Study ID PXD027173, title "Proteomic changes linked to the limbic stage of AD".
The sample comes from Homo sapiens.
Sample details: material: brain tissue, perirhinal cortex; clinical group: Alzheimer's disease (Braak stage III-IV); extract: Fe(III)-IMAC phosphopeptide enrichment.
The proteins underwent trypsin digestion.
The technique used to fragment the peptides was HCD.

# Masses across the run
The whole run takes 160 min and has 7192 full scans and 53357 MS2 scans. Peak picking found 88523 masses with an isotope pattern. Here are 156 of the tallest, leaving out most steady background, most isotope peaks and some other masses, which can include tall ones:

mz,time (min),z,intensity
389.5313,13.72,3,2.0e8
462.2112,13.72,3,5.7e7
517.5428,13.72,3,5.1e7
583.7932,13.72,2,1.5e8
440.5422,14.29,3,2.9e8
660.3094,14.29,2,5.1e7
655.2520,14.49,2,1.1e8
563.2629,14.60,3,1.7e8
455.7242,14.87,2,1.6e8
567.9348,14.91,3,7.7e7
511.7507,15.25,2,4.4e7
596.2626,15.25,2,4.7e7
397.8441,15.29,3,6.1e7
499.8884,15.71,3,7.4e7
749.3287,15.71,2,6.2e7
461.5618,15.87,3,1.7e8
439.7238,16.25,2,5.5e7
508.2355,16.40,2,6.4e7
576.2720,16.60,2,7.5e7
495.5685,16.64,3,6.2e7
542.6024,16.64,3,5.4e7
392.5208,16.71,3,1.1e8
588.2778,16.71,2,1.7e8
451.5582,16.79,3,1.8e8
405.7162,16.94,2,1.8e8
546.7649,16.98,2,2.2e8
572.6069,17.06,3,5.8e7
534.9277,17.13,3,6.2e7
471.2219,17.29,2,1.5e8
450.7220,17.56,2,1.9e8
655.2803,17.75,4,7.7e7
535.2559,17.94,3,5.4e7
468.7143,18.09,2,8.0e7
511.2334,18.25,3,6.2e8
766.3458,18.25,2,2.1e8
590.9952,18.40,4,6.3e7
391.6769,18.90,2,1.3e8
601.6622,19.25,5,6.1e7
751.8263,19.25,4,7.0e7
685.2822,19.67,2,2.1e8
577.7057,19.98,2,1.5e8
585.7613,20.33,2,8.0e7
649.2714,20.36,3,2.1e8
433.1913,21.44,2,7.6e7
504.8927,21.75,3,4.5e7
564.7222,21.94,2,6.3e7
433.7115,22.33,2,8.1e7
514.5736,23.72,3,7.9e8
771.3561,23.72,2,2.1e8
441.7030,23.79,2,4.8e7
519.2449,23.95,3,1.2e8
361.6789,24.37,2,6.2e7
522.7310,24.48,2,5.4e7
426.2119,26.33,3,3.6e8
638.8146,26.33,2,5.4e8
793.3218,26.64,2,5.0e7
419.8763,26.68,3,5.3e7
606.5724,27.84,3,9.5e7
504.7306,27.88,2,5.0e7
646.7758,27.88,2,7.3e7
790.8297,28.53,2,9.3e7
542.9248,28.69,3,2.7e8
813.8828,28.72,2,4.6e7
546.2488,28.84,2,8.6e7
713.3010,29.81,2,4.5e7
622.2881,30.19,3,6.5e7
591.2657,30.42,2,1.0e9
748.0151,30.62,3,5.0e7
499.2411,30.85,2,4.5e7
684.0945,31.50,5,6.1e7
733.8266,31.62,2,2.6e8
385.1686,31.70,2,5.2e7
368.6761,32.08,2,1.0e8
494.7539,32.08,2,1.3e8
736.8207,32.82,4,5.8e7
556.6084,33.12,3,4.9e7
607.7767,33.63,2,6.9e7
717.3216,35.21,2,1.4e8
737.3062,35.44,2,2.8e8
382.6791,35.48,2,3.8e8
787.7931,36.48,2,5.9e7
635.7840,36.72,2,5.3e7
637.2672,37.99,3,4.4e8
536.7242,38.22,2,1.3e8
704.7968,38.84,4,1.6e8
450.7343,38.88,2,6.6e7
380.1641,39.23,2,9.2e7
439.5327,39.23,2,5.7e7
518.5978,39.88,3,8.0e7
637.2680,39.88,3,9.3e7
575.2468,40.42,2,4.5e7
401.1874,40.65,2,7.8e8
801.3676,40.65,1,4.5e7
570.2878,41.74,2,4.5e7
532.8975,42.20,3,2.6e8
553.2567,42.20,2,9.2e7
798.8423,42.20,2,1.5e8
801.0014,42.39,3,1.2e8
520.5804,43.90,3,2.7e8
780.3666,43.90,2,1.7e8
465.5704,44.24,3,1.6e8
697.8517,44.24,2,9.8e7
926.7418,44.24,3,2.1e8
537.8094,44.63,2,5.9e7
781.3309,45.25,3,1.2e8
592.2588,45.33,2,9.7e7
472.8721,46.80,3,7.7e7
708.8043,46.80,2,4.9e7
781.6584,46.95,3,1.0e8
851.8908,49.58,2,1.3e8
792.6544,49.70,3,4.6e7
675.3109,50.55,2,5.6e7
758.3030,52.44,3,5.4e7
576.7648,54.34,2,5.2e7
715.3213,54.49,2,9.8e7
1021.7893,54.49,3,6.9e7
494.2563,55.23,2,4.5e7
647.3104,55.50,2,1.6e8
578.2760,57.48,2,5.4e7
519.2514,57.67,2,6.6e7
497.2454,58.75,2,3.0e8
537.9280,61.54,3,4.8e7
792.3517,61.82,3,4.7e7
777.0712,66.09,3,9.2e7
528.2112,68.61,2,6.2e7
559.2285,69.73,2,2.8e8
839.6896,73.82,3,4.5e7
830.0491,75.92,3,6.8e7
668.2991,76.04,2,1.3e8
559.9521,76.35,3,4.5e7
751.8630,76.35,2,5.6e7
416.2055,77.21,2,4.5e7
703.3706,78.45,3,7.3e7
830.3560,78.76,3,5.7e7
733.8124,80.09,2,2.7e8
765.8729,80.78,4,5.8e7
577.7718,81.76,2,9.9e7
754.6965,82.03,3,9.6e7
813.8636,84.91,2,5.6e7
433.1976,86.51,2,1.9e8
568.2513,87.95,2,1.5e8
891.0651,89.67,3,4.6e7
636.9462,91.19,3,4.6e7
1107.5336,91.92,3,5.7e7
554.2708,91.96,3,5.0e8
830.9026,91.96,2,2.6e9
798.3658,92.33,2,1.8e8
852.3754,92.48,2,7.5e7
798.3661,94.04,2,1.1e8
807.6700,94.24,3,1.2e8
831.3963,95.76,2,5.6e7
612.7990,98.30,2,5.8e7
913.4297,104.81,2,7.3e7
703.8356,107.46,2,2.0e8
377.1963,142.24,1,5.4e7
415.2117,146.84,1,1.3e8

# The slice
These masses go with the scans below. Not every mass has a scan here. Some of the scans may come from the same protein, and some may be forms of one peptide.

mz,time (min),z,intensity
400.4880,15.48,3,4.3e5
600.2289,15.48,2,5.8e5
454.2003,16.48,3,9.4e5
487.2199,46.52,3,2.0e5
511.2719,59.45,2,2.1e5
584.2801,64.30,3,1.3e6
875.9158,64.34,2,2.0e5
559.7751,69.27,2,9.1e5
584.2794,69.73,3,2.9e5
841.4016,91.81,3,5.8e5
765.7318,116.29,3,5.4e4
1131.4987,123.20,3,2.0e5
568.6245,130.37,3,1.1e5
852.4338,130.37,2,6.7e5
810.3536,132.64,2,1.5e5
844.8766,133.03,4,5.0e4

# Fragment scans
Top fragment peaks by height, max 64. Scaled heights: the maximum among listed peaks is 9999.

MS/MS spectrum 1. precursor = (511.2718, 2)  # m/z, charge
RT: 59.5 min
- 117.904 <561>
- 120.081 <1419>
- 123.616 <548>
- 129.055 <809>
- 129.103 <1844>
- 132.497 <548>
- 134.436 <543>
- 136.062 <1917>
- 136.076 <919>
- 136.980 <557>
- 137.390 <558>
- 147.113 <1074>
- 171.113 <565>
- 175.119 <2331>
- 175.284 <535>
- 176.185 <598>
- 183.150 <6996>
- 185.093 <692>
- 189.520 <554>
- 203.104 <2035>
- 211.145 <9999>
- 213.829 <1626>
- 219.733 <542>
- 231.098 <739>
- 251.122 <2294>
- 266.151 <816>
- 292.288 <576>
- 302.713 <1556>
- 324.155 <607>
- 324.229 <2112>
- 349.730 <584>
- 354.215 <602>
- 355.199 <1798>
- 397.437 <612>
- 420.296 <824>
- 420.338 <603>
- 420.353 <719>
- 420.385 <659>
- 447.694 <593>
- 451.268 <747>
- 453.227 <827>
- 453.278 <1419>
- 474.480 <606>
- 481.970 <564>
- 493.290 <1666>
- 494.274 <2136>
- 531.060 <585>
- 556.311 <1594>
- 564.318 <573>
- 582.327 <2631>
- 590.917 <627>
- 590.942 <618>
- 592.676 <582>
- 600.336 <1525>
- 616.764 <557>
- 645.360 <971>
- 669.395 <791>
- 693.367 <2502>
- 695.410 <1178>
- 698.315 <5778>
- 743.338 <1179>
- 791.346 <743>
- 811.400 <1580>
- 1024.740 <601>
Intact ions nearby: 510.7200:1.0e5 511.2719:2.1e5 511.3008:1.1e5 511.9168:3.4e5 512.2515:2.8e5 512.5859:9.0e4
Peak identities: no assignments
Hits: no confident match

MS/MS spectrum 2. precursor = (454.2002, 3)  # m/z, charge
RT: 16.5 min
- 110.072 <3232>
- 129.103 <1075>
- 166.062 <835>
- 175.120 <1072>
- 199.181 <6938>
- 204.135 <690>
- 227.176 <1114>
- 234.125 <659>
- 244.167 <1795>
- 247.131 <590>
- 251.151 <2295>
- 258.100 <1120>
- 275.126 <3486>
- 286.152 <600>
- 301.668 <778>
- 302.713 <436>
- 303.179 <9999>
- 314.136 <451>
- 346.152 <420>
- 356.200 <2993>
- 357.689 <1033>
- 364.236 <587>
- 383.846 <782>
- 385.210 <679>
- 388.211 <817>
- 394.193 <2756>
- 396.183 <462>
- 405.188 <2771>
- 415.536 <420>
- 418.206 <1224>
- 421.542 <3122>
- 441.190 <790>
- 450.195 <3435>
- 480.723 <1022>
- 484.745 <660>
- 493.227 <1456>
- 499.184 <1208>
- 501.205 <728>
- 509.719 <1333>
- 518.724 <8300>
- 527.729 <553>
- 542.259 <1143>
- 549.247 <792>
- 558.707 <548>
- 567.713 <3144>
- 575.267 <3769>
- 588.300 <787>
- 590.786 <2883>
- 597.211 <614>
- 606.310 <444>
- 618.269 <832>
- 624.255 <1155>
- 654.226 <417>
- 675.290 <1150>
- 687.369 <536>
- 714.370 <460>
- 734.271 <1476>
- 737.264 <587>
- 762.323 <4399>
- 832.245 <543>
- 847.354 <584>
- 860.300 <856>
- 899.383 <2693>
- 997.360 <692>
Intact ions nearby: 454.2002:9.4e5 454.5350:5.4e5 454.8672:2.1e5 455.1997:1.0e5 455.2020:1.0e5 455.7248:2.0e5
Peak identities: 110.07: imm H, 175.12: y1, 199.18: a2, 227.18: b2, 251.15: b4^2, 275.13: y4^2, 286.15: y2-17, 303.18: y2, 357.69: b7-98^2, 364.24: b3, 388.21: int IHH, 418.21: y3, 421.54: precursor-98^3, 450.20: y8-98^2, 480.72: b9-98^2, 499.18: y8^2, 518.72: y9-98^2, 549.25: y4, 558.71: y9-18^2, 567.71: y9^2, 575.27: y10-98^2, 618.27: y5-98, 624.26: y10^2, 675.29: y6-98, 714.37: b7-98, 762.32: y7-98, 860.30: y7, 899.38: y8-98, 997.36: y8
Hits:
- IIHHSGS[Phospho]MDQR - probable
Protein: 1-phosphatidylinositol 4,5-bisphosphate phosphodiesterase delta-1 (PLCD1, P51178)

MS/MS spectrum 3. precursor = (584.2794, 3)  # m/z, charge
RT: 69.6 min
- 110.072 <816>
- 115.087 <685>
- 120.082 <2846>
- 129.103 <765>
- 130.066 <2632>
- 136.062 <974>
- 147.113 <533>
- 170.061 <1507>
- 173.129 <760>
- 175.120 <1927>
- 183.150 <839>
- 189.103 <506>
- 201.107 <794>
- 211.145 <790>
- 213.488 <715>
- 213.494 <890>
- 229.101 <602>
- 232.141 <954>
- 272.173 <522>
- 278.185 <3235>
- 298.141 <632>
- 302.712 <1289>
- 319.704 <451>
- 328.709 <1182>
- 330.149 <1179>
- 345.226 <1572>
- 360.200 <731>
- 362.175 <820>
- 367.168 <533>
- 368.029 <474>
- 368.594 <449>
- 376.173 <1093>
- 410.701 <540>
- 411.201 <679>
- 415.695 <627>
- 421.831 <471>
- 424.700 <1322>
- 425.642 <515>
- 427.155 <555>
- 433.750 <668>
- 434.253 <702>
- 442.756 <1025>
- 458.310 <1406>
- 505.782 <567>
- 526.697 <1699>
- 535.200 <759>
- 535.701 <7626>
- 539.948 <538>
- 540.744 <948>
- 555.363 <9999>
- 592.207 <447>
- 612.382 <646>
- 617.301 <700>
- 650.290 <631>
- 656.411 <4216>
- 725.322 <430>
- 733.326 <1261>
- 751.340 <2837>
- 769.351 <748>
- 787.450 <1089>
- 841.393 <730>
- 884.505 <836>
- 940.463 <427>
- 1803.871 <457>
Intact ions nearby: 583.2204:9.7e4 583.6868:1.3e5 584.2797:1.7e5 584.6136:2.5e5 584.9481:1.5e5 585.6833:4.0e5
Peak identities: 110.07: imm H, 175.12: y1, 183.15: int PL-28, 201.11: int PM-28, 211.15: int PL, 229.10: int PM, 232.14: y2, 278.19: y5^2, 319.70: y6-18^2, 328.71: y6^2, 330.15: int PMT, 345.23: y3, 411.20: b4, 433.75: y8-18^2, 434.25: y8-18^2 M+1, 442.76: y8^2, 458.31: y4, 555.36: y5, 656.41: y6, 751.34: b14-18^2, 769.35: b8-98, 787.45: y7, 884.51: y8
Hits:
- ATHTTSST[Phospho]PMTPLLGR - outside chance
- ATHTTSS[Phospho]TPMTPLLGR - outside chance
- ATHTTS[Phospho]STPMTPLLGR - outside chance
- ATHTT[Phospho]SSTPMTPLLGR - outside chance
The doubt is over which residue is modified.
Protein: Voltage-dependent L-type calcium channel subunit beta-4 (CACNB4, O00305)

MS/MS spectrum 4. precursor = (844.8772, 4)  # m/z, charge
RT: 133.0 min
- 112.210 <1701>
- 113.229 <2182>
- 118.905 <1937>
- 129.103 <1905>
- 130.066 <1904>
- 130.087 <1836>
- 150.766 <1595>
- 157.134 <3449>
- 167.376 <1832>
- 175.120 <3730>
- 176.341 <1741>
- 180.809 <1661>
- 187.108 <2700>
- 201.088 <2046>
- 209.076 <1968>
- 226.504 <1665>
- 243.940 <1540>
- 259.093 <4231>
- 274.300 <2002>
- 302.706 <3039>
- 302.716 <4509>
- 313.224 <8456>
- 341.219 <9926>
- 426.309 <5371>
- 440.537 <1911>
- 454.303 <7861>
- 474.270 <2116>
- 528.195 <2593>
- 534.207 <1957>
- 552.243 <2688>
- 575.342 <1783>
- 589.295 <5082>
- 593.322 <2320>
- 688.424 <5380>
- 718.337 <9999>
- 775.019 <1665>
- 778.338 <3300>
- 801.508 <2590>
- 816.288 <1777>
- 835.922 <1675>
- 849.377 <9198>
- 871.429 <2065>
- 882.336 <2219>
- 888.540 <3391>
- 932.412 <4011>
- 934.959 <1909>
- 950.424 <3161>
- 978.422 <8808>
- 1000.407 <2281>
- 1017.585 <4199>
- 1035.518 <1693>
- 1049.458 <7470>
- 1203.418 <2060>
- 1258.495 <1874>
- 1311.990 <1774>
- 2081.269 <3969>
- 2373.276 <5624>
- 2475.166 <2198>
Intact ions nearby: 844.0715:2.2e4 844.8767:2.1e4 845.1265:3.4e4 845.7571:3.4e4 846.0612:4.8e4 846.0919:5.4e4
Peak identities: 175.12: y1, 313.22: a4, 341.22: b4, 426.31: a5, 454.30: b5, 474.27: y4, 552.24: y10-17^2, 589.30: y5, 718.34: y6, 849.38: y7, 978.42: y8, 1049.46: y9
Hits:
- LGGLLPPGGEGGPEATVVS[Phospho]DEDEAAEMEDEAVR - uncertain
- LGGLLPPGGEGGPEAT[Phospho]VVSDEDEAAEMEDEAVR - outside chance
The doubt is over which residue is modified.
Protein: 1-phosphatidylinositol 4,5-bisphosphate phosphodiesterase delta-1 (PLCD1, P51178)

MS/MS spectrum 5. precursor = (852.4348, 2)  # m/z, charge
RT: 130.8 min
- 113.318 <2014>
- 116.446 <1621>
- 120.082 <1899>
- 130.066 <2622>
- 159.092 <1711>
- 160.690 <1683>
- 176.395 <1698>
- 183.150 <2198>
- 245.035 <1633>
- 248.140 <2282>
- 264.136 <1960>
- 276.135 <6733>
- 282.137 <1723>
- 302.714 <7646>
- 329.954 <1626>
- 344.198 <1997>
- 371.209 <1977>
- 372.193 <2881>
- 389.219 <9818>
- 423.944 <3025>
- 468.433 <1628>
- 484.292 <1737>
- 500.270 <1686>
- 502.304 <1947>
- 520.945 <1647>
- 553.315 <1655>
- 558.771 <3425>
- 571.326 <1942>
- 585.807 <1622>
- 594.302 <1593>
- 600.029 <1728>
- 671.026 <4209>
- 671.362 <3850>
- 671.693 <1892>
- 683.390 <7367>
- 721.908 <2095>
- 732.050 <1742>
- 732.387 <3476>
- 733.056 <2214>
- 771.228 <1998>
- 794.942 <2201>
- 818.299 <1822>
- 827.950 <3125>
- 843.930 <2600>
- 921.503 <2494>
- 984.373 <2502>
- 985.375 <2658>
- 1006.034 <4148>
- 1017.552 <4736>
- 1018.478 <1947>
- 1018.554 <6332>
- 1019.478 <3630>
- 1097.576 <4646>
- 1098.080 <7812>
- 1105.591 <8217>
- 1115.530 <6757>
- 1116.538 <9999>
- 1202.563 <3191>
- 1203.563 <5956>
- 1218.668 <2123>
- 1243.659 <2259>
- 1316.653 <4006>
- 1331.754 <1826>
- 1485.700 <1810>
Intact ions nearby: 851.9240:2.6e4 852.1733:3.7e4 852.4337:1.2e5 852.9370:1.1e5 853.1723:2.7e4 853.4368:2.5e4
Peak identities: 120.08: imm F, 159.09: imm W, 248.14: a2, 276.14: b2, 371.21: b3-18, 372.19: b3-17, 389.22: b3, 484.29: b4-18, 502.30: b4, 571.33: b5-18, 683.39: y6, 1017.55: y10-98, 1018.48: y9, 1115.53: y10, 1202.56: y11
Hits:
- QFLISPPAS[Phospho]PPVGWK - probable
Protein: Calcipressin-1 (RCAN1, P53805) (or a close relative)

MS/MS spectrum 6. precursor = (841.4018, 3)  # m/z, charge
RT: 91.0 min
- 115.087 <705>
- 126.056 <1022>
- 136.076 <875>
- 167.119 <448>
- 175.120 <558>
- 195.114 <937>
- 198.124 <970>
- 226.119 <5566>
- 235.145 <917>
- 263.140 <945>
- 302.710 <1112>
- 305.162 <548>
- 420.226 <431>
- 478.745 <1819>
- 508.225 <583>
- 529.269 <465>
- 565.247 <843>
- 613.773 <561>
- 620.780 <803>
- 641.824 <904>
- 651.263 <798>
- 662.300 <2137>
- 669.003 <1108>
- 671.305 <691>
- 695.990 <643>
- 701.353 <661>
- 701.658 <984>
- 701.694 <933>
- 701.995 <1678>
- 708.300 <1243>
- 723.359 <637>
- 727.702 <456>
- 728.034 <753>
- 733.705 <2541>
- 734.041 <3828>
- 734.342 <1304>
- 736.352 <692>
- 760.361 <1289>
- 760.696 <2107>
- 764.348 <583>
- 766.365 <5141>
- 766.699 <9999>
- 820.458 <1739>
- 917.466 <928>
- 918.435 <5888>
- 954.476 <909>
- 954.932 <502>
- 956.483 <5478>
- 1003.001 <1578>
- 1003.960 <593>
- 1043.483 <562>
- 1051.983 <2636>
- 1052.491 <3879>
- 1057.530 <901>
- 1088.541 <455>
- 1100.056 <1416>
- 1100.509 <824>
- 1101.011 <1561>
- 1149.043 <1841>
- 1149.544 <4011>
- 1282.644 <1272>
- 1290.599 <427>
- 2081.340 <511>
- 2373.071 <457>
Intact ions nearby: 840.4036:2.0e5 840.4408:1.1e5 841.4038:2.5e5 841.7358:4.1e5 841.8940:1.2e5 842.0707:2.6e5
Peak identities: no assignments
Hits: none found

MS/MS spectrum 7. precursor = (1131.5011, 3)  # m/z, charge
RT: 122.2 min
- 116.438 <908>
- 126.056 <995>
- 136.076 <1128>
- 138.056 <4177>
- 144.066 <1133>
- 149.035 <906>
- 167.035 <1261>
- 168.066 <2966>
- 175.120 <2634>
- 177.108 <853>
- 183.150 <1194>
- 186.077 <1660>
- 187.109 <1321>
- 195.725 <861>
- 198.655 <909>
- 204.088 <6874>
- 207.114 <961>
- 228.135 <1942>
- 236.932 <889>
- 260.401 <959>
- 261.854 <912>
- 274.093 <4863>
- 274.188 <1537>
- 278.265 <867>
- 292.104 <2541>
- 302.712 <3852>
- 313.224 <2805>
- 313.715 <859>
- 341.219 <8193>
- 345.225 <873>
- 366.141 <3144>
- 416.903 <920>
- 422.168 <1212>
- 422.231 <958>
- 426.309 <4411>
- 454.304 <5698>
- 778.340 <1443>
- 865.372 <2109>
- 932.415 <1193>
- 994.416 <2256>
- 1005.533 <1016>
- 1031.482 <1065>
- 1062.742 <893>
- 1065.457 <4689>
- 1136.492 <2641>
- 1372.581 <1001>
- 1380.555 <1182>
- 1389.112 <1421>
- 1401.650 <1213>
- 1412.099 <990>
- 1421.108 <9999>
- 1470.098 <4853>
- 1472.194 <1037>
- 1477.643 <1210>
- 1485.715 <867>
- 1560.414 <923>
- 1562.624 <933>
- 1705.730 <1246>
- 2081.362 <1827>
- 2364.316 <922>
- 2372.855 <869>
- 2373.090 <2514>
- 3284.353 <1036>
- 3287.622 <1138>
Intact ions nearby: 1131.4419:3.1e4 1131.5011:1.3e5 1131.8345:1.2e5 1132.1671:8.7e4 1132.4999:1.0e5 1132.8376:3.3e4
Peak identities: 175.12: y1, 228.14: b3, 274.19: y2, 313.22: a4, 341.22: b4, 345.23: y3, 366.14: int VVS[Phospho], 426.31: a5, 454.30: b5, 865.37: y7, 994.42: y8, 1005.53: b12, 1065.46: y9, 1136.49: y10, 1372.58: y27-98^2, 1380.56: y12, 1421.11: y28-98^2, 1470.10: y28^2, 1477.64: y29-98^2
Hits:
- LGGLLPPGGEGGPEATVVS[Phospho]DEDEAAEM[Oxidation]EDEAVR - favoured
- LGGLLPPGGEGGPEAT[Phospho]VVSDEDEAAEM[Oxidation]EDEAVR - outside chance
The doubt is over which residue is modified.
Protein: 1-phosphatidylinositol 4,5-bisphosphate phosphodiesterase delta-1 (PLCD1, P51178)

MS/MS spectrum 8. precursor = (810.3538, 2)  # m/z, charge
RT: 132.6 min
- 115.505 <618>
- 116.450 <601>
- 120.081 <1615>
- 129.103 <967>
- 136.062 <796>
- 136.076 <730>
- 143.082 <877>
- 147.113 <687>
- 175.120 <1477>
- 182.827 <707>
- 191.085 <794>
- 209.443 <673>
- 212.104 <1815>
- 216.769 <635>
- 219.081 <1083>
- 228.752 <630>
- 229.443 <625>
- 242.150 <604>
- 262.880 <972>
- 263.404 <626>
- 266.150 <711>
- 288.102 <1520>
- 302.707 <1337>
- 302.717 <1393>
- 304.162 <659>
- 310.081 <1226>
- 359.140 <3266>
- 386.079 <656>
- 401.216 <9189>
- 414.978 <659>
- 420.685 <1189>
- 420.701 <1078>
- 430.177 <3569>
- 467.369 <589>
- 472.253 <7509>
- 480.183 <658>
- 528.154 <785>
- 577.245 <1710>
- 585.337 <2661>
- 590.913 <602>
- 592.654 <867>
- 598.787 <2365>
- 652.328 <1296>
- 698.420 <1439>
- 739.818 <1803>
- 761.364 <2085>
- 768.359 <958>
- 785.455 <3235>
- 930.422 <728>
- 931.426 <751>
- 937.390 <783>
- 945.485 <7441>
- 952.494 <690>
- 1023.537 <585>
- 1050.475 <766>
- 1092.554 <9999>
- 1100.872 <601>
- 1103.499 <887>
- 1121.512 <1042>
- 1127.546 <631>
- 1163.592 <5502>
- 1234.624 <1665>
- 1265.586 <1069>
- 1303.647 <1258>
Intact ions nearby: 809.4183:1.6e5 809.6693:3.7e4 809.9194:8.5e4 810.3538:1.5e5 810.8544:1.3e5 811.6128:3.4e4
Peak identities: 120.08: imm F, 143.08: int AA, 175.12: y1, 191.09: a2, 219.08: b2, 288.10: b3-98, 304.16: y2, 310.08: int S[Phospho]AA, 359.14: b4-98, 386.08: b3, 401.22: y3, 430.18: b5-98, 472.25: y4, 528.15: b5, 577.25: b6-98, 585.34: y5, 652.33: y12-98^2, 698.42: y6, 761.36: precursor-98^2, 785.46: y7, 937.39: b9-98, 945.49: y8, 1050.48: b10-98, 1092.55: y9, 1121.51: b11-98, 1163.59: y10, 1234.62: y11, 1303.65: y12-98
Hits:
- SMS[Phospho]AAFC[Carbamidomethyl]SLLAPER - secure
Protein: Ras and Rab interactor 1 (RIN1, Q13671)

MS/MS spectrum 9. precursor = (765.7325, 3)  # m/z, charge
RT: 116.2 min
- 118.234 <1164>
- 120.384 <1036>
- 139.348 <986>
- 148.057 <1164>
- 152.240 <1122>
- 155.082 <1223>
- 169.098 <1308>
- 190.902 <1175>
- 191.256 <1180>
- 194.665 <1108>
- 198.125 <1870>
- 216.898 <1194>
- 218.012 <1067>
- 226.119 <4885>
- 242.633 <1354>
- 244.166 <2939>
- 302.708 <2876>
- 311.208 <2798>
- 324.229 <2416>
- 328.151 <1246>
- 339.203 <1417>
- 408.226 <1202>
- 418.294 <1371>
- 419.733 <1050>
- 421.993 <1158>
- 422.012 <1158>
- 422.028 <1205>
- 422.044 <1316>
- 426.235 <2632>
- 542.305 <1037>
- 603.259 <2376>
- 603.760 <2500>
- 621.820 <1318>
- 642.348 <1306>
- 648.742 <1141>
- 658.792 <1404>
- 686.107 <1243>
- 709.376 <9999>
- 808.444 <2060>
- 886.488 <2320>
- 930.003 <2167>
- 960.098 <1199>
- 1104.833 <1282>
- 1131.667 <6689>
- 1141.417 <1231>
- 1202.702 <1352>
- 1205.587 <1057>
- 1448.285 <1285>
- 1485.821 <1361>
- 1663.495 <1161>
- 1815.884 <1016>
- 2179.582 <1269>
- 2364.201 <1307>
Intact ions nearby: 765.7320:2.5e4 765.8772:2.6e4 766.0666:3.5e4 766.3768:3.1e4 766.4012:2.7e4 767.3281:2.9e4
Peak identities: 226.12: b3-98, 324.23: int PIL, 328.15: int PTE, 339.20: b4-98, 426.24: b5-98, 603.26: b6-18, 709.38: y6, 808.44: y7, 886.49: y16^2, 930.00: y17^2, 1131.67: y10, 1202.70: y11
Hits:
- GS[Phospho]VISPTELEAPILVPHTAQR - probable
Protein: Vacuolar protein sorting-associated protein 52 homolog (VPS52, Q8N1B4)

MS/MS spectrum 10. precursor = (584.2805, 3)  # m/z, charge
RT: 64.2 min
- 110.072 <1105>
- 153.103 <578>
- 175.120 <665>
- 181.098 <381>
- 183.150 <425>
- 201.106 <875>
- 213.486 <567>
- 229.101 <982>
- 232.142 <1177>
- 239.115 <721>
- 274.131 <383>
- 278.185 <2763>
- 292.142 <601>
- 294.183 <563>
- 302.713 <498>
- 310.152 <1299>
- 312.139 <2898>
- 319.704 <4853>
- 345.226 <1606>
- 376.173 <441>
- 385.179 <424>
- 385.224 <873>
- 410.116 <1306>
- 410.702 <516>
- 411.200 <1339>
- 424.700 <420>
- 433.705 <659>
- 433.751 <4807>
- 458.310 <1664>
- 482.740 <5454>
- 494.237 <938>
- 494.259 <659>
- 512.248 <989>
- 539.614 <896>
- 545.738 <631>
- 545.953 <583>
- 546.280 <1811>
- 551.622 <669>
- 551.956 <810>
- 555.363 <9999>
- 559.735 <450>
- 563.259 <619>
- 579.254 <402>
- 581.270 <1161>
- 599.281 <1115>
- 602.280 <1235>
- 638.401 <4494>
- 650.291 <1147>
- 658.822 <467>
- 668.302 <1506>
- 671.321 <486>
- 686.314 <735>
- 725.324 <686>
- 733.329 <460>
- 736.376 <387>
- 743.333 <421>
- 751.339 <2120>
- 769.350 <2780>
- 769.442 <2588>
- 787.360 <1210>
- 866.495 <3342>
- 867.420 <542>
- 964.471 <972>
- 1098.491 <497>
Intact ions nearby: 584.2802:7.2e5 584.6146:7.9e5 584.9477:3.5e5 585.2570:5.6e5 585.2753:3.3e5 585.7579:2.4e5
Peak identities: 110.07: imm H, 175.12: y1, 201.11: int PM-28, 229.10: int PM, 232.14: y2, 239.12: int TH, 278.19: y5^2, 292.14: b3-18, 310.15: b3, 319.70: y6-98^2, 345.23: y3, 385.18: b8-18^2, 385.22: y7-98^2, 410.12: int PMT[Phospho], 411.20: b4, 433.71: b9-18^2, 433.75: y8-98^2, 458.31: y4, 482.74: y8^2, 494.24: b5-18, 512.25: b5, 551.62: precursor-98^3, 551.96: precursor-98^3 M+1, 555.36: y5, 581.27: b6-18, 599.28: b6, 638.40: y6-98, 668.30: b7-18, 686.31: b7, 736.38: y6, 751.34: b14-18^2, 769.35: b8-18, 769.44: y7-98, 787.36: b8, 866.50: y8-98, 867.42: y7, 964.47: y8, 1098.49: b11-98
Hits:
- ATHTTSSTPMT[Phospho]PLLGR - secure
Protein: Voltage-dependent L-type calcium channel subunit beta-4 (CACNB4, O00305)

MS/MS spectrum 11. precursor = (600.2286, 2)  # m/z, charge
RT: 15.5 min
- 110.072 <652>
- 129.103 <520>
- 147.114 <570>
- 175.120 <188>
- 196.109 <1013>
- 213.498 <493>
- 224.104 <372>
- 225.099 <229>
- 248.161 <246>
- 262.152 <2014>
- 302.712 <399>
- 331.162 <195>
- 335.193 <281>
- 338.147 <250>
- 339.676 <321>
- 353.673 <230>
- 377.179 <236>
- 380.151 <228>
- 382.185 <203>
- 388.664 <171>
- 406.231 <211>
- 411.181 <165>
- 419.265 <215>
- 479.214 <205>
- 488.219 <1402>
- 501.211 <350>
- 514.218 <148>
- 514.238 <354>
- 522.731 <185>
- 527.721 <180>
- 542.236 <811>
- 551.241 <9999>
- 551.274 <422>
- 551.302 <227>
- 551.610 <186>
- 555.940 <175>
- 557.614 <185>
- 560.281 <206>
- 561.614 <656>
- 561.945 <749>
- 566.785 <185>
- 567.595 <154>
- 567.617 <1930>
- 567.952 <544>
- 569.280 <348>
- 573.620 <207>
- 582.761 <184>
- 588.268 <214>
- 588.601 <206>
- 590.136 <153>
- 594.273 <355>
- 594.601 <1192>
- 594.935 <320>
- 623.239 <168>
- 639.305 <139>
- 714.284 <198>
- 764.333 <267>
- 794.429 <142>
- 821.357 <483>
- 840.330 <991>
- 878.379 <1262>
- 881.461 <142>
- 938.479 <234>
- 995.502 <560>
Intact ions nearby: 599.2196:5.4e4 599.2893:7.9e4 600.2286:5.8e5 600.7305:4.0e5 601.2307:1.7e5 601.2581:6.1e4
Peak identities: 110.07: imm H, 175.12: y1, 224.10: b3-98, 225.10: int SH, 262.15: y2, 338.15: b5-98, 377.18: y3, 411.18: y7^2, 479.21: y9-18^2, 488.22: y9^2, 501.21: b6-98, 514.24: y4, 522.73: y10-98^2, 551.24: precursor-98^2, 764.33: y6, 821.36: y7, 840.33: b9-98, 878.38: y8
Hits:
- GS[Phospho]PGGYSHDSR - secure
Protein: Voltage-dependent L-type calcium channel subunit beta-4 (CACNB4, O00305)

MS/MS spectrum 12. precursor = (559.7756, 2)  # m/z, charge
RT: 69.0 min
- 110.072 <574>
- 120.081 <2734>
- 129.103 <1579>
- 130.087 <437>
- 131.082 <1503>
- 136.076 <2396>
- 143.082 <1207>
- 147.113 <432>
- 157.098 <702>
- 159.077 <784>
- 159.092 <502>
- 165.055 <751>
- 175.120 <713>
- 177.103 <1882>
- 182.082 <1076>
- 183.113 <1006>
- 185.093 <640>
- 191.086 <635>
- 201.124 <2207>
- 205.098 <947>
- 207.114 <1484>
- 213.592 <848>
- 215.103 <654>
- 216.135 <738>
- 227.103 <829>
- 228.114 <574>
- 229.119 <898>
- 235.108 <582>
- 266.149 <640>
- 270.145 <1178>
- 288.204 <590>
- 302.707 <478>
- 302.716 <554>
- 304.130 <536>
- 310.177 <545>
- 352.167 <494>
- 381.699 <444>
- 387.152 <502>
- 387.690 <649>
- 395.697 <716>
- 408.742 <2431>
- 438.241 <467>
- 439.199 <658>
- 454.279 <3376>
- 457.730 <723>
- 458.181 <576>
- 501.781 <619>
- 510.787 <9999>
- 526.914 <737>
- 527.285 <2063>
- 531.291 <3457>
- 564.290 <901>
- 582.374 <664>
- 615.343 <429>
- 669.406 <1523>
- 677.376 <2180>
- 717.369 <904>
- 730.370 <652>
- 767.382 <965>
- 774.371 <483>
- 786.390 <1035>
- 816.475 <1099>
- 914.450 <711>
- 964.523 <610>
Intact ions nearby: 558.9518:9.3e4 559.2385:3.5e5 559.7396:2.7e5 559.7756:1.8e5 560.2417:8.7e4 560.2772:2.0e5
Peak identities: 120.08: imm F, 175.12: y1, 177.10: a2, 205.10: b2, 288.20: y2, 352.17: b3, 408.74: y7-98^2, 439.20: b4, 454.28: y4-98, 457.73: y7^2, 510.79: precursor-98^2, 582.37: y5-98, 669.41: y6-98, 767.38: y6, 816.48: y7-98, 914.45: y7
Hits:
- GFFSKPS[Phospho]LR - secure
Protein: Vacuolar protein sorting-associated protein 52 homolog (VPS52, Q8N1B4)

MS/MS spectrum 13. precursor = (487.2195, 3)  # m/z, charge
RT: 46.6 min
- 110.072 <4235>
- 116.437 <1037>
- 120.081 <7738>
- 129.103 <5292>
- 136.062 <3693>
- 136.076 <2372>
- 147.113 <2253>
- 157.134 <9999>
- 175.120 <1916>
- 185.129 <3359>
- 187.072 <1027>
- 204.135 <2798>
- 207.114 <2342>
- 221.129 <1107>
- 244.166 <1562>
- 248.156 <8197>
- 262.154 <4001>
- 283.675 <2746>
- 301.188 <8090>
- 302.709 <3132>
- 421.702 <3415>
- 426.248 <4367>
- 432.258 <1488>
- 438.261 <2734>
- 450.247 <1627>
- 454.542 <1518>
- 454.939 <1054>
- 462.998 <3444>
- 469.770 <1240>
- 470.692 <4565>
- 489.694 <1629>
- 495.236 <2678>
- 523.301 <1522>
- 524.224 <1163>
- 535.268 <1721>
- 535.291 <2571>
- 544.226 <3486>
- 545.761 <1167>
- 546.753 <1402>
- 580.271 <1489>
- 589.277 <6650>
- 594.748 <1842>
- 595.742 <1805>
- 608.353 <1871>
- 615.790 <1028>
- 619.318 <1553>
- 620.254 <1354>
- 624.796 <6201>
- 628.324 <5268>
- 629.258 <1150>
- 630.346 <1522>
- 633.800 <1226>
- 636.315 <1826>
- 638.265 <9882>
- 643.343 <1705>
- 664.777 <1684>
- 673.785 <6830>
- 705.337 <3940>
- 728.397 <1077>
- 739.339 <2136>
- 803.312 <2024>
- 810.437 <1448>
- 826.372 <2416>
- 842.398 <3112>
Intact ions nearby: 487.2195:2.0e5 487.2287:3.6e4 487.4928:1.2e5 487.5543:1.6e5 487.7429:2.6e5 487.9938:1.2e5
Peak identities: 110.07: imm H, 120.08: imm F, 157.13: a2, 175.12: y1, 185.13: b2, 244.17: a3, 421.70: y7-98^2, 470.69: y7^2, 495.24: y8-98^2, 535.27: y4, 544.23: y8^2, 545.76: y9-98^2, 589.28: y10-98^2, 594.75: y9^2, 624.80: y11-98^2, 629.26: y10-18^2, 636.32: y5, 638.27: y10^2, 664.78: y11-18^2, 673.79: y11^2, 705.34: y6-98, 803.31: y6, 842.40: y7-98
Hits:
- LASTFHS[Phospho]TSC[Carbamidomethyl]LR - probable
Protein: Ubiquitin-associated protein 1 (UBAP1, Q9NZ09)

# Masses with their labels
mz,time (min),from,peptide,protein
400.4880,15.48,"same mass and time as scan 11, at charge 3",GS[Phospho]PGGYSHDSR,CACNB4
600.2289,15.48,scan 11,GS[Phospho]PGGYSHDSR,CACNB4
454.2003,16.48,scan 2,IIHHSGS[Phospho]MDQR,PLCD1
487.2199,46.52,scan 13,LASTFHS[Phospho]TSC[Carbamidomethyl]LR,UBAP1
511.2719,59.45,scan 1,unknown,-
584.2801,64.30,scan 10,ATHTTSSTPMT[Phospho]PLLGR,CACNB4
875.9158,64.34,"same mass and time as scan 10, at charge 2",ATHTTSSTPMT[Phospho]PLLGR,CACNB4
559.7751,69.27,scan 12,GFFSKPS[Phospho]LR,VPS52
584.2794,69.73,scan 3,ATHTTSST[Phospho]PMTPLLGR (site uncertain),CACNB4
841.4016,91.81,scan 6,unknown,-
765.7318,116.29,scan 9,GS[Phospho]VISPTELEAPILVPHTAQR,VPS52
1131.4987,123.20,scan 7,LGGLLPPGGEGGPEATVVS[Phospho]DEDEAAEM[Oxidation]EDEAVR (site uncertain),PLCD1
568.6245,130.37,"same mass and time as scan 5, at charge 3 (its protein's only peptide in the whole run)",QFLISPPAS[Phospho]PPVGWK,RCAN1 (or a close relative) (rests on one peptide)
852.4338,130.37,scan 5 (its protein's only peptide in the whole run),QFLISPPAS[Phospho]PPVGWK,RCAN1 (or a close relative) (rests on one peptide)
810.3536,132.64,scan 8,SMS[Phospho]AAFC[Carbamidomethyl]SLLAPER,RIN1
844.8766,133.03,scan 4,LGGLLPPGGEGGPEATVVS[Phospho]DEDEAAEMEDEAVR (site uncertain),PLCD1

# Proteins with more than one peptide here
- Scans 2, 4 and 7: 2 peptides of 1-phosphatidylinositol 4,5-bisphosphate phosphodiesterase delta-1 (PLCD1, P51178). These scans cover residues 128-138 and 442-474 of its 756 residues.
- Scans 3, 10 and 11: 2 peptides of Voltage-dependent L-type calcium channel subunit beta-4 (CACNB4, O00305). These scans cover residues 401-416 and 507-517 of its 520 residues.
- Scans 9 and 12: 2 peptides of Vacuolar protein sorting-associated protein 52 homolog (VPS52, Q8N1B4). These scans cover residues 331-339 and 351-371 of its 723 residues.